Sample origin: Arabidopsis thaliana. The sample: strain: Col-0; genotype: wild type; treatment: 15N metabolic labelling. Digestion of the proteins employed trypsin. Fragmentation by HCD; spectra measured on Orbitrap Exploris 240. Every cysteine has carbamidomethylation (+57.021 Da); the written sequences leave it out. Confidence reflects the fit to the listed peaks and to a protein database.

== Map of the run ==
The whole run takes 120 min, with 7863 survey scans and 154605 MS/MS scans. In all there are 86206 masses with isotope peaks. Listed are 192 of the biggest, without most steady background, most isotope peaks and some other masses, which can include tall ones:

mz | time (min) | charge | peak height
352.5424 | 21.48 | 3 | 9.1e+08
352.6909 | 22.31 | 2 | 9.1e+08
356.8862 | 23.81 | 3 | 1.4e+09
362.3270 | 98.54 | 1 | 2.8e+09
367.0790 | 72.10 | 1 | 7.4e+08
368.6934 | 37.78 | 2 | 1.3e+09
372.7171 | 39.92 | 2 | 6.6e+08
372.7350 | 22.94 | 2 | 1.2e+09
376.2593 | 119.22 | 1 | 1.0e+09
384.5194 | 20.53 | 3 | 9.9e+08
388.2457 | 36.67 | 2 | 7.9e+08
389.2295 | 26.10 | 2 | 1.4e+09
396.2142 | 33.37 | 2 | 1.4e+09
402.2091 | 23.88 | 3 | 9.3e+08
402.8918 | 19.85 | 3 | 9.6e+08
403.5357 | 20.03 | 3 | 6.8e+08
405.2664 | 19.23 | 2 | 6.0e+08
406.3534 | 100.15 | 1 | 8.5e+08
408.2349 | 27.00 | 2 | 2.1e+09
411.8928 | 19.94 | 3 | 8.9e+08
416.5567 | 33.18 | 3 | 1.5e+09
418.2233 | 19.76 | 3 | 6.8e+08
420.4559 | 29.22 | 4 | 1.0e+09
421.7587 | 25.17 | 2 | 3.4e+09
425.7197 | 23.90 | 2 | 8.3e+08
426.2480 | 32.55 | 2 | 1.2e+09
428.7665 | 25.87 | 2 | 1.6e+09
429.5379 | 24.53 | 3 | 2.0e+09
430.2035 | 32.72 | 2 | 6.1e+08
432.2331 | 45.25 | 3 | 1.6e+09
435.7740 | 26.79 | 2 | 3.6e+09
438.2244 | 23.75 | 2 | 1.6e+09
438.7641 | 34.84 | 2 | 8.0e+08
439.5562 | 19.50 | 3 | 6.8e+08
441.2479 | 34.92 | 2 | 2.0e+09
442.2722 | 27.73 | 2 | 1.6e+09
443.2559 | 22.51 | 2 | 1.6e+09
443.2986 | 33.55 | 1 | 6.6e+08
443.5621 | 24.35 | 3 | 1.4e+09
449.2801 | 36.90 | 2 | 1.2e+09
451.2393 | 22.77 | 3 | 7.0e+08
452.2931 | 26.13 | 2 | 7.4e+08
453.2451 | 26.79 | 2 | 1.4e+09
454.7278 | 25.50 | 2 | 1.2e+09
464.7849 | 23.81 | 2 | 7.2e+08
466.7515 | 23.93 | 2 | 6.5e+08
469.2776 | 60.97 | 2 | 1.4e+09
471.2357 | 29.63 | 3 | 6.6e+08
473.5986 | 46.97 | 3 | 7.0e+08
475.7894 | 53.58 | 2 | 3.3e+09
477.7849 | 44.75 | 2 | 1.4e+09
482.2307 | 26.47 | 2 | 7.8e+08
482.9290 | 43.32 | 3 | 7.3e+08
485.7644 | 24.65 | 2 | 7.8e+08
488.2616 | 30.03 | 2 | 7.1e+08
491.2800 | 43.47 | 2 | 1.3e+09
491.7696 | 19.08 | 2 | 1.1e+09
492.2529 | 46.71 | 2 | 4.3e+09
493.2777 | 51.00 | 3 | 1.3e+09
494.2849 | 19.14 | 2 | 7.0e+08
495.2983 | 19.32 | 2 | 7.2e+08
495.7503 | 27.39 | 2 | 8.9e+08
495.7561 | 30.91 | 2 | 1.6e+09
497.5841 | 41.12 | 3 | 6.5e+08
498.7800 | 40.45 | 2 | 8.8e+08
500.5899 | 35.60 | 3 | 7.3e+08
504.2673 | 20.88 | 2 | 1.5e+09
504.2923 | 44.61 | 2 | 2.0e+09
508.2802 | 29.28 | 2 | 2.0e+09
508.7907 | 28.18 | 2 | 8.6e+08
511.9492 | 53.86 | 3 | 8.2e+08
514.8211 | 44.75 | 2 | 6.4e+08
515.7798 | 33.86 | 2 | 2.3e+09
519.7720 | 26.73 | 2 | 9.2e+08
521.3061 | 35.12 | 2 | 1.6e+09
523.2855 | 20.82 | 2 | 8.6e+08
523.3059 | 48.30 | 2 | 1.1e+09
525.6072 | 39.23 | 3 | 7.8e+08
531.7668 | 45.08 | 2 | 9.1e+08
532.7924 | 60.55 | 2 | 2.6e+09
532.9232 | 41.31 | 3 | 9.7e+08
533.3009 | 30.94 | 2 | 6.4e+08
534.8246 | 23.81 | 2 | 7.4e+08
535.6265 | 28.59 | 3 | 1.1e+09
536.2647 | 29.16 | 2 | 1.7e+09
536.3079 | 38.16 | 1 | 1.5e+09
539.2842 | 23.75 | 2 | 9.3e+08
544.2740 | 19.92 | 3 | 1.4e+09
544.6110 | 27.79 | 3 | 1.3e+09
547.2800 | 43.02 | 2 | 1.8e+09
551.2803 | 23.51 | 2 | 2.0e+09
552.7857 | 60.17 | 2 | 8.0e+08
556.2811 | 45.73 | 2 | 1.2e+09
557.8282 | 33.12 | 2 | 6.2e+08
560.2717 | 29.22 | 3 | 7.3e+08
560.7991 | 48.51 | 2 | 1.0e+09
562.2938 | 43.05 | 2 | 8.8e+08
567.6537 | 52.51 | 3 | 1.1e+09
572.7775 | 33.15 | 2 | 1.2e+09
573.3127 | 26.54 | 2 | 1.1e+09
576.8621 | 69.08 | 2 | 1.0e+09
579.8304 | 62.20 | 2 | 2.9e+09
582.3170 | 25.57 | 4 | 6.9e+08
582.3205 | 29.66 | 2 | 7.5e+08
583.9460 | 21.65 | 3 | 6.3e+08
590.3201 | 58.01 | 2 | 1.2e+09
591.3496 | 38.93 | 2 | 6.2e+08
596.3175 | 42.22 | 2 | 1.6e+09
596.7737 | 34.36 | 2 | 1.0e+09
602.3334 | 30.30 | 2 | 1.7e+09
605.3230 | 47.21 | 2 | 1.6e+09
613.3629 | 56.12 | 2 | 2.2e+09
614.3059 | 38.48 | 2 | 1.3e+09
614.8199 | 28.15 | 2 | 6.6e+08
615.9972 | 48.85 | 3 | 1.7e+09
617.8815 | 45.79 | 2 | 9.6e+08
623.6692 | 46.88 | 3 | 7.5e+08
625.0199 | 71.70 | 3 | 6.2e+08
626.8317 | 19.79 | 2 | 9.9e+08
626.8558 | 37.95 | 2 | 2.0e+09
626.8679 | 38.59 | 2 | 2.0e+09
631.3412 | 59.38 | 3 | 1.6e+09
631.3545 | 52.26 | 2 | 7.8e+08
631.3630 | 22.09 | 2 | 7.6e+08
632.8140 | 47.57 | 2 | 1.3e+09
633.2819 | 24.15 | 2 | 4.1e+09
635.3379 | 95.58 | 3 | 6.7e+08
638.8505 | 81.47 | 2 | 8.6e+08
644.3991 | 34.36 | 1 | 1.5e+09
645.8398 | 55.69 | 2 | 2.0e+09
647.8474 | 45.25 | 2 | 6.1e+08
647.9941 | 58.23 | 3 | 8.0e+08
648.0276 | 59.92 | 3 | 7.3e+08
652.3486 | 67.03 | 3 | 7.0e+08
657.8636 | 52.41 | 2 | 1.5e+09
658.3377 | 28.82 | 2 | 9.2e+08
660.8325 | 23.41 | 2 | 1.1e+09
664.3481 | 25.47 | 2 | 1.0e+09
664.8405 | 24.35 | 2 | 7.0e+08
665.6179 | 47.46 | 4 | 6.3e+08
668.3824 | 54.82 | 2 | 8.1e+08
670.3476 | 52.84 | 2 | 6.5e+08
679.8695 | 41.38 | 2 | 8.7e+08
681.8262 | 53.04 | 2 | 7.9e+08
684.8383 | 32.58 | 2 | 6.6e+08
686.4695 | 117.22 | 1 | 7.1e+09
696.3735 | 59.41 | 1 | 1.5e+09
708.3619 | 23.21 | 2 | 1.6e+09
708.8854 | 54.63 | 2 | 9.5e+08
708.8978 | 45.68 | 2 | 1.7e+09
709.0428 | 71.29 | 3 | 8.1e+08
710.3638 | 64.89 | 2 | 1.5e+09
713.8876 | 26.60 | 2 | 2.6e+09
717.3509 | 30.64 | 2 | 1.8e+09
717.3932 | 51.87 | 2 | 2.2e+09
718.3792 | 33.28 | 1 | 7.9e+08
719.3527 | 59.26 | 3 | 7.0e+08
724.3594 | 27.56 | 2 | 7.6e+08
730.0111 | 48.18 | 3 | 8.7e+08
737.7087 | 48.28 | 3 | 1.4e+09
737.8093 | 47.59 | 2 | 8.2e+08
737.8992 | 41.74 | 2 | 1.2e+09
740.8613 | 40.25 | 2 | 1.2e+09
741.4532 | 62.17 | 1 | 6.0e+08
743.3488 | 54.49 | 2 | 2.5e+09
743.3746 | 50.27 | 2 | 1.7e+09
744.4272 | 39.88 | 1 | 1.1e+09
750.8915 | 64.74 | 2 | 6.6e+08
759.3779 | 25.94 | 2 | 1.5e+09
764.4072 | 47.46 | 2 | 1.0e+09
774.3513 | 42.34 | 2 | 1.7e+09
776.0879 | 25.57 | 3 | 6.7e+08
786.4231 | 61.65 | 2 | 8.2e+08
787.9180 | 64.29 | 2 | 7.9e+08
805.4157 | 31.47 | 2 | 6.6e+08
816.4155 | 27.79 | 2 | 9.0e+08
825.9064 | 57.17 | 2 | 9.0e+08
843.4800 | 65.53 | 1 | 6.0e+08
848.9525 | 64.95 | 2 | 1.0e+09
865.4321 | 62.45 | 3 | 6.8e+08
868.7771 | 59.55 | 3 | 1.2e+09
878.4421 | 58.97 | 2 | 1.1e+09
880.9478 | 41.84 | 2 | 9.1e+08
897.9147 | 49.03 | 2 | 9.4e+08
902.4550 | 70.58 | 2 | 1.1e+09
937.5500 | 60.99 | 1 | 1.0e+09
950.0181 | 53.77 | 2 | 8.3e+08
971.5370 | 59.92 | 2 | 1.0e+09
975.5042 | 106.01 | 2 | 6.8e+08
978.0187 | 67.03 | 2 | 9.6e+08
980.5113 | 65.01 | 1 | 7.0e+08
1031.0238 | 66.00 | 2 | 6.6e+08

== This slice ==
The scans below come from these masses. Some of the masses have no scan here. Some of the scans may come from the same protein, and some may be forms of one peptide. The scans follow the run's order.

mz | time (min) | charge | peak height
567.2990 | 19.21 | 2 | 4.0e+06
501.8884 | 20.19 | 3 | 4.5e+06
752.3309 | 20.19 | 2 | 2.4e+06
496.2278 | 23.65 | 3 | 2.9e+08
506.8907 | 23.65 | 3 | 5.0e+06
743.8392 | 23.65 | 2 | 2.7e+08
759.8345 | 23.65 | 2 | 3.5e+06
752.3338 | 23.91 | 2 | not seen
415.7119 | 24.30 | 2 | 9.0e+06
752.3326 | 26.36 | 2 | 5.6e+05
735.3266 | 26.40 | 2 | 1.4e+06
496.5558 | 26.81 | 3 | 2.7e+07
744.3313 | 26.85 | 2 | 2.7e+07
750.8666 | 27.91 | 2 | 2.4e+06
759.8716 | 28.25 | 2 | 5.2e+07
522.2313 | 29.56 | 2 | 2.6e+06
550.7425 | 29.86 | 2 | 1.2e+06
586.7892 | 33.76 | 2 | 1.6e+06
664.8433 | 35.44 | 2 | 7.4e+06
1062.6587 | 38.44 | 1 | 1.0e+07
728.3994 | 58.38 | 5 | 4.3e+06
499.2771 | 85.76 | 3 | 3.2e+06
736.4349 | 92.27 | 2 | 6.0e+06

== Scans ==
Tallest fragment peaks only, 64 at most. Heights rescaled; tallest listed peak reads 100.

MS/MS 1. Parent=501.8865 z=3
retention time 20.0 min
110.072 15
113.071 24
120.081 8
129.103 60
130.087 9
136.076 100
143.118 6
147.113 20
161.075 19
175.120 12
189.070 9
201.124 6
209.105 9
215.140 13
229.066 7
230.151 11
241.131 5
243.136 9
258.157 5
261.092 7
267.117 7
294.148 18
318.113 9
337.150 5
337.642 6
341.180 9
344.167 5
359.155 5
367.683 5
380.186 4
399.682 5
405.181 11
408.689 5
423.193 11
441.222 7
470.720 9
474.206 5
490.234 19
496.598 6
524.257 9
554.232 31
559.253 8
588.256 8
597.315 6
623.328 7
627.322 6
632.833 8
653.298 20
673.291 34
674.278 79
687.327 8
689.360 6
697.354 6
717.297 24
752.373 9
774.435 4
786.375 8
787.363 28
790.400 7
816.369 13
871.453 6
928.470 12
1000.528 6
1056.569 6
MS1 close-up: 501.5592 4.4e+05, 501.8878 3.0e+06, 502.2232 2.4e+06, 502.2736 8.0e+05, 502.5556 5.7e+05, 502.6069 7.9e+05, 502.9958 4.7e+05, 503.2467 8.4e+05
Rank 1: TREGN[Deamidated]DLYMEM[Oxidation]K
Confidence in the match: highly likely, 95%
Annotation:
110.072 15 "?"
113.071 24 "?"
120.081 8 "?"
129.103 60 "y1-H2O"
130.087 9 "y1-NH3"
136.076 100 "Y immonium"
143.118 6 "?"
147.113 20 "y1"
161.075 19 "?"
175.120 12 "?"
189.070 9 "?"
201.124 6 "?"
209.105 9 "?"
215.140 13 "?"
229.066 7 "?"
230.151 11 "y2-CH4SO"
241.131 5 "b2-NH3"
243.136 9 "?"
258.157 5 "b2"
261.092 7 "ME internal"
267.117 7 "?"
294.148 18 "y2"
318.113 9 "?"
337.150 5 "?"
337.642 6 "b6^2+"
341.180 9 "?"
344.167 5 "?"
359.155 5 "y5^2+"
367.683 5 "?"
380.186 4 "?"
399.682 5 "?"
405.181 11 "y3-H2O"
408.689 5 "?"
423.193 11 "y3"
441.222 7 "?"
470.720 9 "?"
474.206 5 "?"
490.234 19 "y4-CH4SO"
496.598 6 "?"
524.257 9 "?"
554.232 31 "y4"
559.253 8 "b5"
588.256 8 "?"
597.315 6 "?"
623.328 7 "?"
627.322 6 "?"
632.833 8 "?"
653.298 20 "y5-CH4SO"
673.291 34 "?"
674.278 79 "b6"
687.327 8 "?"
689.360 6 "?"
697.354 6 "?"
717.297 24 "y5"
752.373 9 "?"
774.435 4 "?"
786.375 8 "?"
787.363 28 "b7"
790.400 7 "?"
816.369 13 "?"
871.453 6 "?"
928.470 12 "?"
1000.528 6 "?"
1056.569 6 "?"

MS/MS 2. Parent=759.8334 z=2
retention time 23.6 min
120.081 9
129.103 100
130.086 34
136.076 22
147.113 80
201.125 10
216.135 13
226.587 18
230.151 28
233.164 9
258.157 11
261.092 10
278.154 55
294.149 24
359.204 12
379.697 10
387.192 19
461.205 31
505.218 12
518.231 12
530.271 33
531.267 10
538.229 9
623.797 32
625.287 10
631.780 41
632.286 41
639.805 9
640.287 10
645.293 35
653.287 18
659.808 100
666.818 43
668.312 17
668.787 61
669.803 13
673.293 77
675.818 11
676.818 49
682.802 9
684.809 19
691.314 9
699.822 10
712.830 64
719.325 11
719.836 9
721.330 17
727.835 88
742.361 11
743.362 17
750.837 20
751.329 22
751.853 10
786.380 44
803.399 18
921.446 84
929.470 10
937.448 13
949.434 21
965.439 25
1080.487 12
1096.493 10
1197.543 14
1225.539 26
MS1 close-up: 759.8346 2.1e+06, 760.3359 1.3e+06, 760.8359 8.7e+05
Compared with scan 1, this peptide measures about 15.01 Da heavier. Recurring here: that scan's b2, y1 and y2.
Rank 1: TREGNDLYM[Oxidation]EM[Oxidation]K
Confidence in the match: almost certain, 99%
Annotation:
120.081 9 "?"
129.103 100 "y1-H2O"
130.086 34 "y1-NH3"
136.076 22 "Y immonium"
147.113 80 "y1"
201.125 10 "?"
216.135 13 "?"
226.587 18 "?"
230.151 28 "y2-CH4SO"
233.164 9 "?"
258.157 11 "b2"
261.092 10 "?"
278.154 55 "?"
294.149 24 "y2"
359.204 12 "a3"
379.697 10 "?"
387.192 19 "b3"
461.205 31 "?"
505.218 12 "?"
518.231 12 "?"
530.271 33 "?"
531.267 10 "?"
538.229 9 "y8^2+"
623.797 32 "?"
625.287 10 "?"
631.780 41 "?"
632.286 41 "?"
639.805 9 "?"
640.287 10 "?"
645.293 35 "?"
653.287 18 "?"
659.808 100 "?"
666.818 43 "?"
668.312 17 "?"
668.787 61 "?"
669.803 13 "?"
673.293 77 "b6"
675.818 11 "?"
676.818 49 "?"
682.802 9 "?"
684.809 19 "?"
691.314 9 "?"
699.822 10 "?"
712.830 64 "?"
719.325 11 "?"
719.836 9 "?"
721.330 17 "?"
727.835 88 "precursor-CH4SO^2+"
742.361 11 "?"
743.362 17 "?"
750.837 20 "precursor-H2O^2+"
751.329 22 "precursor-NH3^2+"
751.853 10 "?"
786.380 44 "b7"
803.399 18 "?"
921.446 84 "a8"
929.470 10 "?"
937.448 13 "?"
949.434 21 "b8"
965.439 25 "?"
1080.487 12 "?"
1096.493 10 "b9"
1197.543 14 "?"
1225.539 26 "b10"

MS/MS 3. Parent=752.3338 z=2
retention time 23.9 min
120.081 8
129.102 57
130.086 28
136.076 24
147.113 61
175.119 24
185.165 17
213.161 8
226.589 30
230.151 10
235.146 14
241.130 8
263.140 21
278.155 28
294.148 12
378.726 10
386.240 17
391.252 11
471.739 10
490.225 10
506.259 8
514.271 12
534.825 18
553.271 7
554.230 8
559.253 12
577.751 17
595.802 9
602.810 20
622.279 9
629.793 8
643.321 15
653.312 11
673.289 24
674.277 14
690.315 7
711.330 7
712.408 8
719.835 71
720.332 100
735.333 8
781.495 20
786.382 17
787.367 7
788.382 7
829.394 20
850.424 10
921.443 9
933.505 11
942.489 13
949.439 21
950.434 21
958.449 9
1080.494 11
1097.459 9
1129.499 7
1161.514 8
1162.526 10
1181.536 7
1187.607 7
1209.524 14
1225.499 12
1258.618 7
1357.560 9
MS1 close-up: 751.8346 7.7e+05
Same neutral mass as scan 1, at another charge, but 4 min later. A modification may sit on another residue here, which would move the fragments between the two sites. The peaks in common include that scan's b5, b6, b7, y1 and y4.
Rank 1: TREGN[Deamidated]DLYM[Oxidation]EMK
Confidence in the match: highly likely, 95%
Annotation:
120.081 8 "?"
129.102 57 "y1-H2O"
130.086 28 "y1-NH3"
136.076 24 "Y immonium"
147.113 61 "y1"
175.119 24 "?"
185.165 17 "?"
213.161 8 "?"
226.589 30 "?"
230.151 10 "?"
235.146 14 "?"
241.130 8 "b2-NH3"
263.140 21 "?"
278.155 28 "y2"
294.148 12 "?"
378.726 10 "?"
386.240 17 "?"
391.252 11 "?"
471.739 10 "?"
490.225 10 "?"
506.259 8 "?"
514.271 12 "?"
534.825 18 "?"
553.271 7 "?"
554.230 8 "y4"
559.253 12 "b5"
577.751 17 "?"
595.802 9 "?"
602.810 20 "?"
622.279 9 "?"
629.793 8 "?"
643.321 15 "?"
653.312 11 "?"
673.289 24 "?"
674.277 14 "b6"
690.315 7 "?"
711.330 7 "?"
712.408 8 "?"
719.835 71 "?"
720.332 100 "precursor-CH4SO^2+"
735.333 8 "?"
781.495 20 "?"
786.382 17 "?"
787.367 7 "b7"
788.382 7 "?"
829.394 20 "?"
850.424 10 "?"
921.443 9 "?"
933.505 11 "?"
942.489 13 "?"
949.439 21 "?"
950.434 21 "b8"
958.449 9 "?"
1080.494 11 "?"
1097.459 9 "b9"
1129.499 7 "?"
1161.514 8 "?"
1162.526 10 "?"
1181.536 7 "?"
1187.607 7 "?"
1209.524 14 "?"
1225.499 12 "?"
1258.618 7 "?"
1357.560 9 "b11"

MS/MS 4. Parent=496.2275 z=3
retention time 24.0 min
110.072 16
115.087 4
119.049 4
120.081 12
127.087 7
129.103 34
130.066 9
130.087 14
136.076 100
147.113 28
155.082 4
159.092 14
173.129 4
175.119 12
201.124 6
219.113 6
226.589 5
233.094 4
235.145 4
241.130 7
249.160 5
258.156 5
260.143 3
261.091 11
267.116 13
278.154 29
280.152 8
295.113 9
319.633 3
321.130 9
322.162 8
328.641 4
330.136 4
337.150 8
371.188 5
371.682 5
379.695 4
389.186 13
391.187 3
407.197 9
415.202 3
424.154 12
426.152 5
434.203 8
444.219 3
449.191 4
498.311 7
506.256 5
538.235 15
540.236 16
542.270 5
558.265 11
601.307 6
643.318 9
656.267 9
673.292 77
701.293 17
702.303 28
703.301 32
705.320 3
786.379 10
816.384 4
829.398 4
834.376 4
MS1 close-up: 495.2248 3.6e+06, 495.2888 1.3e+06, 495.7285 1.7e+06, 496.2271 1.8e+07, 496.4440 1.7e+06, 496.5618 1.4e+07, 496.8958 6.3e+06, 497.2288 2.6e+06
Compared with scan 2, the neutral mass is about 31.99 Da lighter. Shared peaks include scan 2's b2, b6, b7 and y1.
Rank 1: TREGNDLYMEMK
Confidence in the match: almost certain, 99%
Annotation:
110.072 16 "?"
115.087 4 "?"
119.049 4 "?"
120.081 12 "?"
127.087 7 "?"
129.103 34 "y1-H2O"
130.066 9 "?"
130.087 14 "y1-NH3"
136.076 100 "Y immonium"
147.113 28 "y1"
155.082 4 "?"
159.092 14 "?"
173.129 4 "?"
175.119 12 "?"
201.124 6 "?"
219.113 6 "?"
226.589 5 "?"
233.094 4 "ME-CO internal"
235.145 4 "?"
241.130 7 "b2-NH3"
249.160 5 "?"
258.156 5 "b2"
260.143 3 "y2-H2O"
261.091 11 "ME internal"
267.116 13 "YM-CO internal"
278.154 29 "y2"
280.152 8 "?"
295.113 9 "YM internal"
319.633 3 "?"
321.130 9 "?"
322.162 8 "?"
328.641 4 "?"
330.136 4 "?"
337.150 8 "b6^2+"
371.188 5 "?"
371.682 5 "?"
379.695 4 "?"
389.186 13 "y3-H2O"
391.187 3 "?"
407.197 9 "y3"
415.202 3 "?"
424.154 12 "YME internal"
426.152 5 "?"
434.203 8 "?"
444.219 3 "b4"
449.191 4 "?"
498.311 7 "?"
506.256 5 "?"
538.235 15 "y4"
540.236 16 "?"
542.270 5 "?"
558.265 11 "b5"
601.307 6 "?"
643.318 9 "?"
656.267 9 "b6-NH3"
673.292 77 "b6"
701.293 17 "?"
702.303 28 "?"
703.301 32 "?"
705.320 3 "?"
786.379 10 "b7"
816.384 4 "?"
829.398 4 "?"
834.376 4 "?"

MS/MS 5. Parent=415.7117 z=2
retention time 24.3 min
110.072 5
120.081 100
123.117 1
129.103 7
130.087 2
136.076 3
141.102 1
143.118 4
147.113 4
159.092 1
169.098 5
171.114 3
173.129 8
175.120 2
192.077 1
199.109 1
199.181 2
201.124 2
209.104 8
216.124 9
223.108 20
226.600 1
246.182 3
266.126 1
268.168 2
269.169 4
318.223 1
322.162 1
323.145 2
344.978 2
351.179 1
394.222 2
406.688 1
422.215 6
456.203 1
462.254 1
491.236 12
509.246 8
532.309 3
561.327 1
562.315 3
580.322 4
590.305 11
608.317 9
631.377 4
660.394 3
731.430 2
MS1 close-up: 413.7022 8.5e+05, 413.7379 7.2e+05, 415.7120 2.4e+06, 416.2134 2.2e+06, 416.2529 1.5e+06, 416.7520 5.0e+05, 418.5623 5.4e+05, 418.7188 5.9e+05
Rank 1: AHGGVSVFG
Confidence in the match: almost certain, 99%
Annotation:
110.072 5 "H immonium"
120.081 100 "F immonium"
123.117 1 "?"
129.103 7 "?"
130.087 2 "?"
136.076 3 "?"
141.102 1 "?"
143.118 4 "?"
147.113 4 "?"
159.092 1 "?"
169.098 5 "?"
171.114 3 "?"
173.129 8 "?"
175.120 2 "?"
192.077 1 "?"
199.109 1 "?"
199.181 2 "?"
201.124 2 "?"
209.104 8 "b2"
216.124 9 "?"
223.108 20 "y2"
226.600 1 "?"
246.182 3 "?"
266.126 1 "b3"
268.168 2 "?"
269.169 4 "?"
318.223 1 "?"
322.162 1 "?"
323.145 2 "b4"
344.978 2 "?"
351.179 1 "HGGV internal"
394.222 2 "a5"
406.688 1 "?"
422.215 6 "b5"
456.203 1 "?"
462.254 1 "?"
491.236 12 "b6-H2O"
509.246 8 "b6"
532.309 3 "?"
561.327 1 "?"
562.315 3 "?"
580.322 4 "a7"
590.305 11 "b7-H2O"
608.317 9 "b7"
631.377 4 "?"
660.394 3 "?"
731.430 2 "?"

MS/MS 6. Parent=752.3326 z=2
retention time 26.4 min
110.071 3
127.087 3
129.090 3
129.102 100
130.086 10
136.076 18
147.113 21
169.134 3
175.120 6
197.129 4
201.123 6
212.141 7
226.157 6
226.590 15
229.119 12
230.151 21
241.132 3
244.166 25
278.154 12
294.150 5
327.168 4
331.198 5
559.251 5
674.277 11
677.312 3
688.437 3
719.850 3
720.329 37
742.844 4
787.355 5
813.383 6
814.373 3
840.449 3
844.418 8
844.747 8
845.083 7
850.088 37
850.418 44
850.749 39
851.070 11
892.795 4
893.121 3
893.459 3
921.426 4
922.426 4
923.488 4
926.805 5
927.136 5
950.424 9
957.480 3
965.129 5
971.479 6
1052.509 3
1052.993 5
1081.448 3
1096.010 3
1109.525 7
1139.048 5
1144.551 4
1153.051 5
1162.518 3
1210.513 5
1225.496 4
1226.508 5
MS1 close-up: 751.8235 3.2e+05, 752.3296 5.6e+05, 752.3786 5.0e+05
The same precursor as scan 3, but 2 min later. Shared peaks include scan 3's b5, b6, b7, b8, y1 and y2.
Rank 1: TREGN[Deamidated]DLYM[Oxidation]EMK
Confidence in the match: more likely than not, 65%
Close rivals: TREGN[Deamidated]DLYMEM[Oxidation]K (less likely, 30%)
Localization is not certain.
Annotation (top candidate):
110.071 3 "?"
127.087 3 "?"
129.090 3 "?"
129.102 100 "y1-H2O"
130.086 10 "y1-NH3"
136.076 18 "Y immonium"
147.113 21 "y1"
169.134 3 "?"
175.120 6 "?"
197.129 4 "?"
201.123 6 "?"
212.141 7 "?"
226.157 6 "?"
226.590 15 "?"
229.119 12 "?"
230.151 21 "?"
241.132 3 "b2-NH3"
244.166 25 "?"
278.154 12 "y2"
294.150 5 "?"
327.168 4 "?"
331.198 5 "?"
559.251 5 "b5"
674.277 11 "b6"
677.312 3 "?"
688.437 3 "?"
719.850 3 "?"
720.329 37 "precursor-CH4SO^2+"
742.844 4 "?"
787.355 5 "b7"
813.383 6 "?"
814.373 3 "?"
840.449 3 "?"
844.418 8 "?"
844.747 8 "?"
845.083 7 "?"
850.088 37 "?"
850.418 44 "?"
850.749 39 "?"
851.070 11 "?"
892.795 4 "?"
893.121 3 "?"
893.459 3 "?"
921.426 4 "?"
922.426 4 "a8"
923.488 4 "?"
926.805 5 "?"
927.136 5 "?"
950.424 9 "b8"
957.480 3 "?"
965.129 5 "?"
971.479 6 "?"
1052.509 3 "?"
1052.993 5 "?"
1081.448 3 "?"
1096.010 3 "?"
1109.525 7 "?"
1139.048 5 "?"
1144.551 4 "?"
1153.051 5 "?"
1162.518 3 "?"
1210.513 5 "?"
1225.496 4 "?"
1226.508 5 "b10"

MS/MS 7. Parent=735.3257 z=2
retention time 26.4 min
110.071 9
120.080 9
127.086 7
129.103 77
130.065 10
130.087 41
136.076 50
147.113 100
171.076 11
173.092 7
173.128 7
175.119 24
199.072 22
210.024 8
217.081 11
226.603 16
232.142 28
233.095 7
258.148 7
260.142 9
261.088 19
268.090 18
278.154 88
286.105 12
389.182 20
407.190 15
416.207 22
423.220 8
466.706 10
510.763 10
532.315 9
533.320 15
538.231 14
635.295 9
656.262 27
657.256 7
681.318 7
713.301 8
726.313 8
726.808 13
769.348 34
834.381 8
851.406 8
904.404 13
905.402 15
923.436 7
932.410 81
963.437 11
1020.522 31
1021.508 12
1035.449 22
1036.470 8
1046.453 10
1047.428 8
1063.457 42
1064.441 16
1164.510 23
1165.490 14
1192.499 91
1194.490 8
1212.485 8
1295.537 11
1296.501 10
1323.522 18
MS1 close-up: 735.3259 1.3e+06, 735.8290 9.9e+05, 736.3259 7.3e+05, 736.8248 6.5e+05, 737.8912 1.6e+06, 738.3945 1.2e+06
Compared with scan 4, this peptide measures about 17.02 Da lighter. Recurring here: scan 4's y1, y2, y3 and y4. Shifted by that mass: that scan's b6 to 656.262, b7 to 769.348.
Rank 1: TREGN[Ammonia-loss]DLYMEMK
Confidence in the match: more likely than not, 70%
Annotation:
110.071 9 "?"
120.080 9 "?"
127.086 7 "?"
129.103 77 "y1-H2O"
130.065 10 "?"
130.087 41 "y1-NH3"
136.076 50 "Y immonium"
147.113 100 "y1"
171.076 11 "?"
173.092 7 "?"
173.128 7 "?"
175.119 24 "?"
199.072 22 "?"
210.024 8 "?"
217.081 11 "?"
226.603 16 "?"
232.142 28 "?"
233.095 7 "ME-CO internal"
258.148 7 "?"
260.142 9 "y2-H2O"
261.088 19 "ME internal"
268.090 18 "?"
278.154 88 "y2"
286.105 12 "?"
389.182 20 "y3-H2O"
407.190 15 "y3"
416.207 22 "?"
423.220 8 "?"
466.706 10 "b8^2+"
510.763 10 "?"
532.315 9 "?"
533.320 15 "?"
538.231 14 "y4"
635.295 9 "?"
656.262 27 "b6"
657.256 7 "?"
681.318 7 "?"
713.301 8 "?"
726.313 8 "precursor-H2O^2+"
726.808 13 "precursor-NH3^2+"
769.348 34 "b7"
834.381 8 "?"
851.406 8 "?"
904.404 13 "?"
905.402 15 "?"
923.436 7 "?"
932.410 81 "b8"
963.437 11 "?"
1020.522 31 "?"
1021.508 12 "?"
1035.449 22 "a9"
1036.470 8 "?"
1046.453 10 "?"
1047.428 8 "?"
1063.457 42 "b9"
1064.441 16 "?"
1164.510 23 "?"
1165.490 14 "?"
1192.499 91 "b10"
1194.490 8 "y10-H2O"
1212.485 8 "y10"
1295.537 11 "a11"
1296.501 10 "?"
1323.522 18 "b11"

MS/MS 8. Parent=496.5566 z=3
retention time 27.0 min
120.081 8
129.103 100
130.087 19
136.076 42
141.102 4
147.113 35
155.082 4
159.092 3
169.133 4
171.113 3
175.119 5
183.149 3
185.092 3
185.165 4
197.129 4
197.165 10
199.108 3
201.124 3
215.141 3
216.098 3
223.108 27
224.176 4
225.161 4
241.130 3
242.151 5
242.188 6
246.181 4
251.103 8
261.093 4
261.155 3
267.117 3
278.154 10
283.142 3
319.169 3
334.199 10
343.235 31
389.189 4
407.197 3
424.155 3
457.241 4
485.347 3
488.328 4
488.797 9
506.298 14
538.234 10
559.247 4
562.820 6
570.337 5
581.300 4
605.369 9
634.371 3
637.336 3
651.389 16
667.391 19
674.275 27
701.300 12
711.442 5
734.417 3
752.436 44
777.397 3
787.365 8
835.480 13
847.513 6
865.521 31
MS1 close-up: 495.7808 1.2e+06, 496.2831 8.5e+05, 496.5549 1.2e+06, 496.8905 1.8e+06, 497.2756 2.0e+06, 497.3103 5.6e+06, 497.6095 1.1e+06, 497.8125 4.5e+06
Relative to scan 4, the neutral mass is about 0.99 Da heavier. The peaks in common include that scan's y1, y2, y3 and y4. Moved by the same mass: scan 4's b5 to 559.247, b6 to 674.275, b7 to 787.365.
Rank 1: TREGN[Deamidated]DLYMEMK
Confidence in the match: highly likely, 90%
Annotation:
120.081 8 "?"
129.103 100 "y1-H2O"
130.087 19 "y1-NH3"
136.076 42 "Y immonium"
141.102 4 "?"
147.113 35 "y1"
155.082 4 "?"
159.092 3 "?"
169.133 4 "?"
171.113 3 "?"
175.119 5 "?"
183.149 3 "?"
185.092 3 "?"
185.165 4 "?"
197.129 4 "?"
197.165 10 "?"
199.108 3 "?"
201.124 3 "?"
215.141 3 "?"
216.098 3 "?"
223.108 27 "?"
224.176 4 "?"
225.161 4 "?"
241.130 3 "b2-NH3"
242.151 5 "?"
242.188 6 "?"
246.181 4 "?"
251.103 8 "?"
261.093 4 "?"
261.155 3 "?"
267.117 3 "?"
278.154 10 "y2"
283.142 3 "?"
319.169 3 "?"
334.199 10 "?"
343.235 31 "?"
389.189 4 "y3-H2O"
407.197 3 "y3"
424.155 3 "YME internal"
457.241 4 "?"
485.347 3 "?"
488.328 4 "?"
488.797 9 "?"
506.298 14 "?"
538.234 10 "y4"
559.247 4 "b5"
562.820 6 "?"
570.337 5 "?"
581.300 4 "?"
605.369 9 "?"
634.371 3 "?"
637.336 3 "?"
651.389 16 "?"
667.391 19 "?"
674.275 27 "b6"
701.300 12 "y5"
711.442 5 "?"
734.417 3 "?"
752.436 44 "?"
777.397 3 "?"
787.365 8 "b7"
835.480 13 "?"
847.513 6 "?"
865.521 31 "?"

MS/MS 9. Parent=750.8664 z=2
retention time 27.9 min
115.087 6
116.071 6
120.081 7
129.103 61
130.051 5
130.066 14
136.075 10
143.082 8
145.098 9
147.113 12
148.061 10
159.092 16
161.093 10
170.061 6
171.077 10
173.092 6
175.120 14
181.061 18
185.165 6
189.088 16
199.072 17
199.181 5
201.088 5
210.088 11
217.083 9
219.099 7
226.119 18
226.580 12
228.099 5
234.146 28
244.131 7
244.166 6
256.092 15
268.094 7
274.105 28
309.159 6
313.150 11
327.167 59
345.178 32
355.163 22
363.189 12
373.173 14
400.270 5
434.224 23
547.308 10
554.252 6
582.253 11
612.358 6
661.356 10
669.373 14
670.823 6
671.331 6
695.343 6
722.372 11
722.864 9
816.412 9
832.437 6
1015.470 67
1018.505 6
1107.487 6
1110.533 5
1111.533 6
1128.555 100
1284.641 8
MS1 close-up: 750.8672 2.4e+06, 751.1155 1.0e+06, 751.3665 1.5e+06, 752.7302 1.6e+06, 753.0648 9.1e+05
Rank 1: ESGVIN[Ammonia-loss]EQNLAESK
Confidence in the match: less likely, 30%
Close rivals: ESGVIN[Ammonia-loss]EQNIAESK (less likely, 30%); ESGVINEQ[Ammonia-loss]NLAESK (less likely, 10%)
Annotation (top candidate):
115.087 6 "?"
116.071 6 "?"
120.081 7 "?"
129.103 61 "y1-H2O"
130.051 5 "?"
130.066 14 "?"
136.075 10 "?"
143.082 8 "?"
145.098 9 "?"
147.113 12 "y1"
148.061 10 "?"
159.092 16 "?"
161.093 10 "?"
170.061 6 "?"
171.077 10 "?"
173.092 6 "AE-CO internal"
175.120 14 "?"
181.061 18 "?"
185.165 6 "?"
189.088 16 "a2"
199.072 17 "b2-H2O"
199.181 5 "?"
201.088 5 "AE internal"
210.088 11 "?"
217.083 9 "b2"
219.099 7 "?"
226.119 18 "SGV-H2O internal"
226.580 12 "?"
228.099 5 "?"
234.146 28 "y2"
244.131 7 "SGV internal"
244.166 6 "?"
256.092 15 "b3-H2O"
268.094 7 "?"
274.105 28 "b3"
309.159 6 "?"
313.150 11 "?"
327.167 59 "?"
345.178 32 "y3-H2O"
355.163 22 "b4-H2O"
363.189 12 "y3"
373.173 14 "b4"
400.270 5 "?"
434.224 23 "y4"
547.308 10 "y5"
554.252 6 "?"
582.253 11 "?"
612.358 6 "?"
661.356 10 "y6"
669.373 14 "?"
670.823 6 "?"
671.331 6 "?"
695.343 6 "?"
722.372 11 "?"
722.864 9 "?"
816.412 9 "?"
832.437 6 "?"
1015.470 67 "y9"
1018.505 6 "?"
1107.487 6 "?"
1110.533 5 "y10-H2O"
1111.533 6 "y10-NH3"
1128.555 100 "y10"
1284.641 8 "y12"

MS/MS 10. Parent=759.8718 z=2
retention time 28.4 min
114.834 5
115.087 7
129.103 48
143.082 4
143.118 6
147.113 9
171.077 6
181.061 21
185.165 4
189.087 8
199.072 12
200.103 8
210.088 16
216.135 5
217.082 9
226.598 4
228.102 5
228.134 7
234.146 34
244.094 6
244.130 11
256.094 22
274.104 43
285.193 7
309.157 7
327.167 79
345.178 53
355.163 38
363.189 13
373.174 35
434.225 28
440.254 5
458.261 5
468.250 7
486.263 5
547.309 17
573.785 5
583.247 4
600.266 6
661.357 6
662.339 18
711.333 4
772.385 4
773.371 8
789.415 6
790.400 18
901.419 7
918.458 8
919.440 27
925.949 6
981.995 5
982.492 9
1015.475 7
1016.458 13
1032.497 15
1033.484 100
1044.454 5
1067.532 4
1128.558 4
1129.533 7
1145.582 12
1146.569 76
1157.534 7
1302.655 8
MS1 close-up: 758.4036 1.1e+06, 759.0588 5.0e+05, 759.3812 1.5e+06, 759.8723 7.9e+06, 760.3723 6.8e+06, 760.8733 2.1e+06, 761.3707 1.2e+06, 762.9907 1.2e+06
Rank 1: ESGVINEQN[Deamidated]LAESK
Confidence in the match: about even, 45%
Close rivals: ESGVINEQN[Deamidated]IAESK (about even, 45%)
Leucine and isoleucine cannot be told apart here.
Annotation (top candidate):
114.834 5 "?"
115.087 7 "?"
129.103 48 "y1-H2O"
143.082 4 "?"
143.118 6 "?"
147.113 9 "y1"
171.077 6 "?"
181.061 21 "?"
185.165 4 "?"
189.087 8 "a2"
199.072 12 "b2-H2O"
200.103 8 "?"
210.088 16 "?"
216.135 5 "y2-H2O"
217.082 9 "b2"
226.598 4 "?"
228.102 5 "?"
228.134 7 "IN internal"
234.146 34 "y2"
244.094 6 "NE internal"
244.130 11 "SGV internal"
256.094 22 "b3-H2O"
274.104 43 "b3"
285.193 7 "?"
309.157 7 "?"
327.167 79 "?"
345.178 53 "y3-H2O"
355.163 38 "b4-H2O"
363.189 13 "y3"
373.174 35 "b4"
434.225 28 "y4"
440.254 5 "?"
458.261 5 "a5"
468.250 7 "b5-H2O"
486.263 5 "b5"
547.309 17 "y5"
573.785 5 "y10^2+"
583.247 4 "?"
600.266 6 "?"
661.357 6 "?"
662.339 18 "y6"
711.333 4 "b7-H2O"
772.385 4 "y7-H2O"
773.371 8 "y7-NH3"
789.415 6 "?"
790.400 18 "y7"
901.419 7 "y8-H2O"
918.458 8 "?"
919.440 27 "y8"
925.949 6 "?"
981.995 5 "?"
982.492 9 "?"
1015.475 7 "y9-H2O"
1016.458 13 "y9-NH3"
1032.497 15 "?"
1033.484 100 "y9"
1044.454 5 "?"
1067.532 4 "?"
1128.558 4 "y10-H2O"
1129.533 7 "y10-NH3"
1145.582 12 "?"
1146.569 76 "y10"
1157.534 7 "?"
1302.655 8 "y12"

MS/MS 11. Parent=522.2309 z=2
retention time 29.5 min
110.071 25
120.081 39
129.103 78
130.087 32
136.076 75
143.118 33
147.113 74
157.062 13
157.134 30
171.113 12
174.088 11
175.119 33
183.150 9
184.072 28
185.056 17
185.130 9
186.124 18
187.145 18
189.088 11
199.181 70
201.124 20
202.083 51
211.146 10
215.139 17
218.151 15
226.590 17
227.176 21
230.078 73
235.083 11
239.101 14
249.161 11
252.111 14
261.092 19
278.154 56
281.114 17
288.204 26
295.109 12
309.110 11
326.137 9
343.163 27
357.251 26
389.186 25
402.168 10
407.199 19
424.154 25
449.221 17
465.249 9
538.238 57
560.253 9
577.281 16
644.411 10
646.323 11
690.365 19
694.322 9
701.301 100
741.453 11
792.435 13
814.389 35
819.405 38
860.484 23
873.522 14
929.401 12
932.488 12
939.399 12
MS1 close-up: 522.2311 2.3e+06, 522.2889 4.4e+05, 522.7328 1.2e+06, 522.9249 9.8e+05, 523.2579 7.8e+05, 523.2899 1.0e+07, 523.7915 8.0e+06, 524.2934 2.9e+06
Relative to scan 4, this peptide measures about 443.21 Da lighter. Shared peaks include that scan's y1, y2, y3 and y4. Moved by the same mass: that scan's b6 to 230.078 (b2 here), b7 to 343.163 (b3 here).
Rank 1: NDLYMEMK
Confidence in the match: almost certain, 99%
Annotation:
110.071 25 "?"
120.081 39 "?"
129.103 78 "y1-H2O"
130.087 32 "y1-NH3"
136.076 75 "Y immonium"
143.118 33 "?"
147.113 74 "y1"
157.062 13 "?"
157.134 30 "?"
171.113 12 "?"
174.088 11 "?"
175.119 33 "?"
183.150 9 "?"
184.072 28 "?"
185.056 17 "?"
185.130 9 "?"
186.124 18 "?"
187.145 18 "?"
189.088 11 "?"
199.181 70 "?"
201.124 20 "?"
202.083 51 "a2"
211.146 10 "?"
215.139 17 "?"
218.151 15 "?"
226.590 17 "?"
227.176 21 "?"
230.078 73 "b2"
235.083 11 "?"
239.101 14 "?"
249.161 11 "?"
252.111 14 "?"
261.092 19 "?"
278.154 56 "y2"
281.114 17 "?"
288.204 26 "?"
295.109 12 "?"
309.110 11 "?"
326.137 9 "b3-NH3"
343.163 27 "b3"
357.251 26 "?"
389.186 25 "y3-H2O"
402.168 10 "?"
407.199 19 "y3"
424.154 25 "YME internal"
449.221 17 "?"
465.249 9 "?"
538.238 57 "y4"
560.253 9 "?"
577.281 16 "?"
644.411 10 "?"
646.323 11 "?"
690.365 19 "?"
694.322 9 "?"
701.301 100 "y5"
741.453 11 "?"
792.435 13 "?"
814.389 35 "y6"
819.405 38 "?"
860.484 23 "?"
873.522 14 "?"
929.401 12 "?"
932.488 12 "?"
939.399 12 "?"

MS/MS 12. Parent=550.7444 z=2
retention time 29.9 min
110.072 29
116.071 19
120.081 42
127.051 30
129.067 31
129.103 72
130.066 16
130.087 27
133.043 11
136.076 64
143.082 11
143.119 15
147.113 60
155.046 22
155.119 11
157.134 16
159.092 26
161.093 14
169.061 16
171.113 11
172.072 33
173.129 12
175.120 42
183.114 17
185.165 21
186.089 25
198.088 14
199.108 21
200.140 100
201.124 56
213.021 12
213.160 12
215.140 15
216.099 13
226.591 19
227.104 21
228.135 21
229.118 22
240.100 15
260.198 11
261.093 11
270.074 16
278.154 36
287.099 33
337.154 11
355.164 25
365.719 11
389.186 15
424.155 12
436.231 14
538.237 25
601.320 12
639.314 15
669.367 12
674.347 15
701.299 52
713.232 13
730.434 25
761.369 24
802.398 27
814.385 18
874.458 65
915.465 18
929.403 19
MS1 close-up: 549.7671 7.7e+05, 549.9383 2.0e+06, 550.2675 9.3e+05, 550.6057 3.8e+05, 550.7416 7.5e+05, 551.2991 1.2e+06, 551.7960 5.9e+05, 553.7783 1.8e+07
Compared with scan 11, this peptide measures about 57.03 Da heavier. The peaks in common include scan 11's y1, y2, y4, y5 and y6. Moved by the same mass: scan 11's b2 to 287.099 (b3 here).
Rank 1: GNDLYMEMK
Confidence in the match: almost certain, 99%
Annotation:
110.072 29 "?"
116.071 19 "?"
120.081 42 "?"
127.051 30 "?"
129.067 31 "?"
129.103 72 "y1-H2O"
130.066 16 "?"
130.087 27 "y1-NH3"
133.043 11 "?"
136.076 64 "Y immonium"
143.082 11 "?"
143.119 15 "?"
147.113 60 "y1"
155.046 22 "b2-NH3"
155.119 11 "?"
157.134 16 "?"
159.092 26 "?"
161.093 14 "?"
169.061 16 "?"
171.113 11 "?"
172.072 33 "b2"
173.129 12 "?"
175.120 42 "?"
183.114 17 "?"
185.165 21 "?"
186.089 25 "?"
198.088 14 "?"
199.108 21 "?"
200.140 100 "?"
201.124 56 "?"
213.021 12 "?"
213.160 12 "?"
215.140 15 "?"
216.099 13 "?"
226.591 19 "?"
227.104 21 "?"
228.135 21 "?"
229.118 22 "?"
240.100 15 "?"
260.198 11 "?"
261.093 11 "?"
270.074 16 "b3-NH3"
278.154 36 "y2"
287.099 33 "b3"
337.154 11 "?"
355.164 25 "?"
365.719 11 "?"
389.186 15 "y3-H2O"
424.155 12 "YME internal"
436.231 14 "?"
538.237 25 "y4"
601.320 12 "?"
639.314 15 "?"
669.367 12 "?"
674.347 15 "?"
701.299 52 "y5"
713.232 13 "?"
730.434 25 "?"
761.369 24 "?"
802.398 27 "?"
814.385 18 "y6"
874.458 65 "?"
915.465 18 "?"
929.403 19 "y7"

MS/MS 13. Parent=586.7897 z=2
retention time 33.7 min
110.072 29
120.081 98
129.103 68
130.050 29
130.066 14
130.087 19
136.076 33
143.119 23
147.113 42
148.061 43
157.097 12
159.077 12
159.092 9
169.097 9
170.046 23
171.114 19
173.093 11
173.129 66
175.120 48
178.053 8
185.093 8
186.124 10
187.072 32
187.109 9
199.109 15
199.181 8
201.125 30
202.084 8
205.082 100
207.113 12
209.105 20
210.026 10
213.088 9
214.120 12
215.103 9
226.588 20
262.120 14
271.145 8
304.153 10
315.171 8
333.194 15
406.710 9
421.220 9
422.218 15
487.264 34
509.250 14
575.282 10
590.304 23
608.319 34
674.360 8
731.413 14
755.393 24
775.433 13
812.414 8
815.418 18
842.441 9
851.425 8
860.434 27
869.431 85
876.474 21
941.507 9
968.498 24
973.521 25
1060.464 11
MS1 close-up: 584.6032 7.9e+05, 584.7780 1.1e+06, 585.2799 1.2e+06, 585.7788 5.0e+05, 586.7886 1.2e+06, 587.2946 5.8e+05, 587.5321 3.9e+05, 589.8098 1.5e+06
Relative to scan 5, the neutral mass is about 342.16 Da heavier. Shared peaks include that scan's b2, b5, b6 and b7.
Rank 1: AHGGVSVFGGVGE
Confidence in the match: almost certain, 99%
Annotation:
110.072 29 "H immonium"
120.081 98 "F immonium"
129.103 68 "GV-CO internal"
130.050 29 "y1-H2O"
130.066 14 "?"
130.087 19 "?"
136.076 33 "?"
143.119 23 "?"
147.113 42 "?"
148.061 43 "y1"
157.097 12 "GV internal"
159.077 12 "?"
159.092 9 "?"
169.097 9 "VS-H2O internal"
170.046 23 "?"
171.114 19 "?"
173.093 11 "?"
173.129 66 "?"
175.120 48 "?"
178.053 8 "?"
185.093 8 "?"
186.124 10 "?"
187.072 32 "y2-H2O"
187.109 9 "VS internal"
199.109 15 "?"
199.181 8 "?"
201.125 30 "?"
202.084 8 "?"
205.082 100 "y2"
207.113 12 "?"
209.105 20 "b2"
210.026 10 "?"
213.088 9 "?"
214.120 12 "GGV internal"
215.103 9 "?"
226.588 20 "?"
262.120 14 "FGG internal"
271.145 8 "?"
304.153 10 "y3"
315.171 8 "?"
333.194 15 "?"
406.710 9 "b9^2+"
421.220 9 "?"
422.218 15 "b5"
487.264 34 "?"
509.250 14 "b6"
575.282 10 "?"
590.304 23 "b7-H2O"
608.319 34 "b7"
674.360 8 "?"
731.413 14 "?"
755.393 24 "b8"
775.433 13 "?"
812.414 8 "b9"
815.418 18 "?"
842.441 9 "?"
851.425 8 "b10-H2O"
860.434 27 "?"
869.431 85 "b10"
876.474 21 "?"
941.507 9 "?"
968.498 24 "b11"
973.521 25 "?"
1060.464 11 "?"

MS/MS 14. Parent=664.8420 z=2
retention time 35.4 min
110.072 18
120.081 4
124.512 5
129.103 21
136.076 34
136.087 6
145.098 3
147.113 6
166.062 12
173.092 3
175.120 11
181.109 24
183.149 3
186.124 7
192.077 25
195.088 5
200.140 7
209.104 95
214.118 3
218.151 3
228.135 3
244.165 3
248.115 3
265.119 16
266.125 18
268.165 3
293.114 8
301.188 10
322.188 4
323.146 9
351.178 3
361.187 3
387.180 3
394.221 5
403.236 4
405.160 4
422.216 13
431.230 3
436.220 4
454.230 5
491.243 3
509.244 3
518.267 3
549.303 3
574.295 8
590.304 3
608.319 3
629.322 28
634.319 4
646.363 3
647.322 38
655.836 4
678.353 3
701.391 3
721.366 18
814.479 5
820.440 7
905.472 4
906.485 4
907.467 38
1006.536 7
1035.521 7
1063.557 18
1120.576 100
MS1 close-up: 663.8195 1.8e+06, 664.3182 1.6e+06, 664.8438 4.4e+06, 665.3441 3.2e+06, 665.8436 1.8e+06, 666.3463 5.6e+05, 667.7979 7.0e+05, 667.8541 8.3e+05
Against scan 13, the neutral mass is about 156.10 Da heavier. Recurring here: that scan's b2, b5, b6 and b7. Moved by the same mass: that scan's y2 to 361.187 (y3 here).
Rank 1: AHGGVSVFGGVGER
Confidence in the match: almost certain, 99%
Annotation:
110.072 18 "H immonium"
120.081 4 "F immonium"
124.512 5 "?"
129.103 21 "?"
136.076 34 "?"
136.087 6 "?"
145.098 3 "?"
147.113 6 "?"
166.062 12 "?"
173.092 3 "?"
175.120 11 "y1"
181.109 24 "a2"
183.149 3 "?"
186.124 7 "?"
192.077 25 "?"
195.088 5 "HG internal"
200.140 7 "?"
209.104 95 "b2"
214.118 3 "GGV internal"
218.151 3 "?"
228.135 3 "?"
244.165 3 "?"
248.115 3 "b3-H2O"
265.119 16 "?"
266.125 18 "b3"
268.165 3 "?"
293.114 8 "?"
301.188 10 "?"
322.188 4 "?"
323.146 9 "b4"
351.178 3 "HGGV internal"
361.187 3 "y3"
387.180 3 "?"
394.221 5 "a5"
403.236 4 "?"
405.160 4 "?"
422.216 13 "b5"
431.230 3 "?"
436.220 4 "?"
454.230 5 "?"
491.243 3 "b6-H2O"
509.244 3 "b6"
518.267 3 "?"
549.303 3 "?"
574.295 8 "y6"
590.304 3 "b7-H2O"
608.319 3 "b7"
629.322 28 "y13^2+"
634.319 4 "?"
646.363 3 "?"
647.322 38 "?"
655.836 4 "precursor-H2O^2+"
678.353 3 "?"
701.391 3 "?"
721.366 18 "y7"
814.479 5 "?"
820.440 7 "y8"
905.472 4 "?"
906.485 4 "?"
907.467 38 "y9"
1006.536 7 "y10"
1035.521 7 "?"
1063.557 18 "y11"
1120.576 100 "y12"

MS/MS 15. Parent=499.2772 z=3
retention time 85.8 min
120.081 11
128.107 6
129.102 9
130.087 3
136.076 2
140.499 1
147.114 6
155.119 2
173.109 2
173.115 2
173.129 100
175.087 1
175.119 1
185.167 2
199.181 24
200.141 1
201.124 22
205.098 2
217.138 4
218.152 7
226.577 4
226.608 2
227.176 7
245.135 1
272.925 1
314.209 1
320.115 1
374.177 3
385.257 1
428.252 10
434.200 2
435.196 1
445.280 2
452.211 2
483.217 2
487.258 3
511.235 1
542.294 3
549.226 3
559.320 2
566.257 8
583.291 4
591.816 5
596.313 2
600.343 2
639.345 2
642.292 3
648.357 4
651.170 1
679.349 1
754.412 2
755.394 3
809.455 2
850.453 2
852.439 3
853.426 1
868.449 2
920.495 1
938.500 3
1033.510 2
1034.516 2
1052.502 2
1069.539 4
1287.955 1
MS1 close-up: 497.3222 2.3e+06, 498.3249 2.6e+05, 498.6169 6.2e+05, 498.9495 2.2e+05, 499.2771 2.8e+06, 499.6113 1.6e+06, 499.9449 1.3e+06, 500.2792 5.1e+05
Rank 1: TVLIMELINNIAK + an aluminium ion in place of three protons (+23.958 Da) (site open)
Confidence in the match: highly likely, 90%
Annotation:
120.081 11 "?"
128.107 6 "?"
129.102 9 "y1-H2O"
130.087 3 "y1-NH3"
136.076 2 "?"
140.499 1 "?"
147.114 6 "y1"
155.119 2 "?"
173.109 2 "?"
173.115 2 "?"
173.129 100 "a2"
175.087 1 "?"
175.119 1 "?"
185.167 2 "?"
199.181 24 "LI-CO internal"
200.141 1 "y2-H2O"
201.124 22 "b2"
205.098 2 "?"
217.138 4 "IM-CO internal"
218.152 7 "y2"
226.577 4 "?"
226.608 2 "?"
227.176 7 "LI internal"
245.135 1 "IM internal"
272.925 1 "?"
314.209 1 "b3"
320.115 1 "?"
374.177 3 "?"
385.257 1 "?"
428.252 10 "y4-NH3"
434.200 2 "?"
435.196 1 "?"
445.280 2 "y4"
452.211 2 "?"
483.217 2 "?"
487.258 3 "?"
511.235 1 "?"
542.294 3 "y5-NH3"
549.226 3 "?"
559.320 2 "y5"
566.257 8 "?"
583.291 4 "?"
591.816 5 "y10^2+"
596.313 2 "?"
600.343 2 "?"
639.345 2 "y11-H2O^2+"
642.292 3 "?"
648.357 4 "y11^2+"
651.170 1 "?"
679.349 1 "?"
754.412 2 "?"
755.394 3 "?"
809.455 2 "?"
850.453 2 "?"
852.439 3 "?"
853.426 1 "?"
868.449 2 "?"
920.495 1 "y8-H2O"
938.500 3 "y8"
1033.510 2 "?"
1034.516 2 "b9-NH3"
1052.502 2 "y9-NH3"
1069.539 4 "y9"
1287.955 1 "?"

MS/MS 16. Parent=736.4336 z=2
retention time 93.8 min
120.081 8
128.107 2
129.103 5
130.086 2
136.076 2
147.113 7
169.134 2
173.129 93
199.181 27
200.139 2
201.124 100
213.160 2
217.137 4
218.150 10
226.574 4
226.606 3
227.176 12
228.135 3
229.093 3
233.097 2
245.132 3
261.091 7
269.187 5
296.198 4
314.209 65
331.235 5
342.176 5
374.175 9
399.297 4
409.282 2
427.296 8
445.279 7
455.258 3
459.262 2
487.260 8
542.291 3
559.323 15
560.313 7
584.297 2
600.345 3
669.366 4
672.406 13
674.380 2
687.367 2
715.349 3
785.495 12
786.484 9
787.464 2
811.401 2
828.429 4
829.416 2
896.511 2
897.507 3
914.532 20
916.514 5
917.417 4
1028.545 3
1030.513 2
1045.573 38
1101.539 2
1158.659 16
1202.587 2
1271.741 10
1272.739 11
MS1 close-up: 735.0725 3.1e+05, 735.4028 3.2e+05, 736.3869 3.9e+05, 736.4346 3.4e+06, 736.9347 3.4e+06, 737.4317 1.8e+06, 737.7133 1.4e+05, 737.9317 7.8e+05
Against scan 15, the neutral mass is about 23.96 Da lighter. The peaks in common include that scan's b2, b3, y1, y2, y4 and y5. Shifted by that mass: that scan's y8 to 914.532, y9 to 1045.573.
Rank 1: TVLIMELINNIAK
Confidence in the match: almost certain, 99%
Annotation:
120.081 8 "?"
128.107 2 "?"
129.103 5 "y1-H2O"
130.086 2 "y1-NH3"
136.076 2 "?"
147.113 7 "y1"
169.134 2 "?"
173.129 93 "a2"
199.181 27 "LI-CO internal"
200.139 2 "y2-H2O"
201.124 100 "b2"
213.160 2 "VL internal"
217.137 4 "IM-CO internal"
218.150 10 "y2"
226.574 4 "?"
226.606 3 "?"
227.176 12 "LI internal"
228.135 3 "IN internal"
229.093 3 "NN internal"
233.097 2 "ME-CO internal"
245.132 3 "IM internal"
261.091 7 "ME internal"
269.187 5 "?"
296.198 4 "b3-H2O"
314.209 65 "b3"
331.235 5 "y3"
342.176 5 "INN internal"
374.175 9 "IME internal"
399.297 4 "a4"
409.282 2 "b4-H2O"
427.296 8 "b4"
445.279 7 "y4"
455.258 3 "?"
459.262 2 "?"
487.260 8 "LIME internal"
542.291 3 "y5-NH3"
559.323 15 "y5"
560.313 7 "?"
584.297 2 "?"
600.345 3 "?"
669.366 4 "b6-H2O"
672.406 13 "y6"
674.380 2 "?"
687.367 2 "?"
715.349 3 "?"
785.495 12 "y7"
786.484 9 "?"
787.464 2 "?"
811.401 2 "?"
828.429 4 "?"
829.416 2 "?"
896.511 2 "?"
897.507 3 "y8-NH3"
914.532 20 "y8"
916.514 5 "?"
917.417 4 "?"
1028.545 3 "y9-NH3"
1030.513 2 "?"
1045.573 38 "y9"
1101.539 2 "?"
1158.659 16 "y10"
1202.587 2 "?"
1271.741 10 "y11"
1272.739 11 "y11 isotope"

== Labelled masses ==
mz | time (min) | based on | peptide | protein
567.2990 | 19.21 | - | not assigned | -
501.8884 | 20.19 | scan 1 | TREGN[Deamidated]DLYMEM[Oxidation]K | atpB
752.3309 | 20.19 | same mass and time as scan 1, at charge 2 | TREGN[Deamidated]DLYMEM[Oxidation]K | atpB
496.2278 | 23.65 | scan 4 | TREGNDLYMEMK | atpB
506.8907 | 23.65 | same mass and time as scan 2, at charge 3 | TREGNDLYM[Oxidation]EM[Oxidation]K | atpB
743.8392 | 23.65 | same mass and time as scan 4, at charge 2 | TREGNDLYMEMK | atpB
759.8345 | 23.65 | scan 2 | TREGNDLYM[Oxidation]EM[Oxidation]K | atpB
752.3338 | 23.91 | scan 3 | TREGN[Deamidated]DLYM[Oxidation]EMK | atpB
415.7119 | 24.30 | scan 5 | AHGGVSVFG | atpB
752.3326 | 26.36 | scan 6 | TREGN[Deamidated]DLYM[Oxidation]EMK (site uncertain) | atpB
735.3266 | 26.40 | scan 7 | TREGN[Ammonia-loss]DLYMEMK (uncertain) | atpB, if the peptide is right
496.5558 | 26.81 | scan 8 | TREGN[Deamidated]DLYMEMK | atpB
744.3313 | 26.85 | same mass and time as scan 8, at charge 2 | TREGN[Deamidated]DLYMEMK | atpB
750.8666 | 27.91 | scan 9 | ESGVIN[Ammonia-loss]EQNLAESK (only a guess) | atpB, if the peptide is right
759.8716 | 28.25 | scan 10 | ESGVINEQN[Deamidated]LAESK (I or L uncertain) | atpB
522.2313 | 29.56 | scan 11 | NDLYMEMK | atpB
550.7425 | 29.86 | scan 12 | GNDLYMEMK | atpB
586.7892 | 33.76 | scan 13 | AHGGVSVFGGVGE | atpB
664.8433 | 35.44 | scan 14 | AHGGVSVFGGVGER | atpB
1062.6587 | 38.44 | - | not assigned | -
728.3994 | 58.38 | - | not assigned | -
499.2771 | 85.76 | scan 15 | TVLIMELINNIAK with an aluminium ion in place of three protons (+23.958 Da) (unlocalised) | atpB
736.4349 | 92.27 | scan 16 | TVLIMELINNIAK | atpB

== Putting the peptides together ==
- Scans 1, 2, 3, 4, 5, 6, 8, 10, 11, 12, 13, 14, 15 and 16: 8 peptides of ATP synthase subunit beta, chloroplastic (atpB, P19366). These scans cover residues 179-231 of its 498 residues. Scans 7 and 9 may belong here too.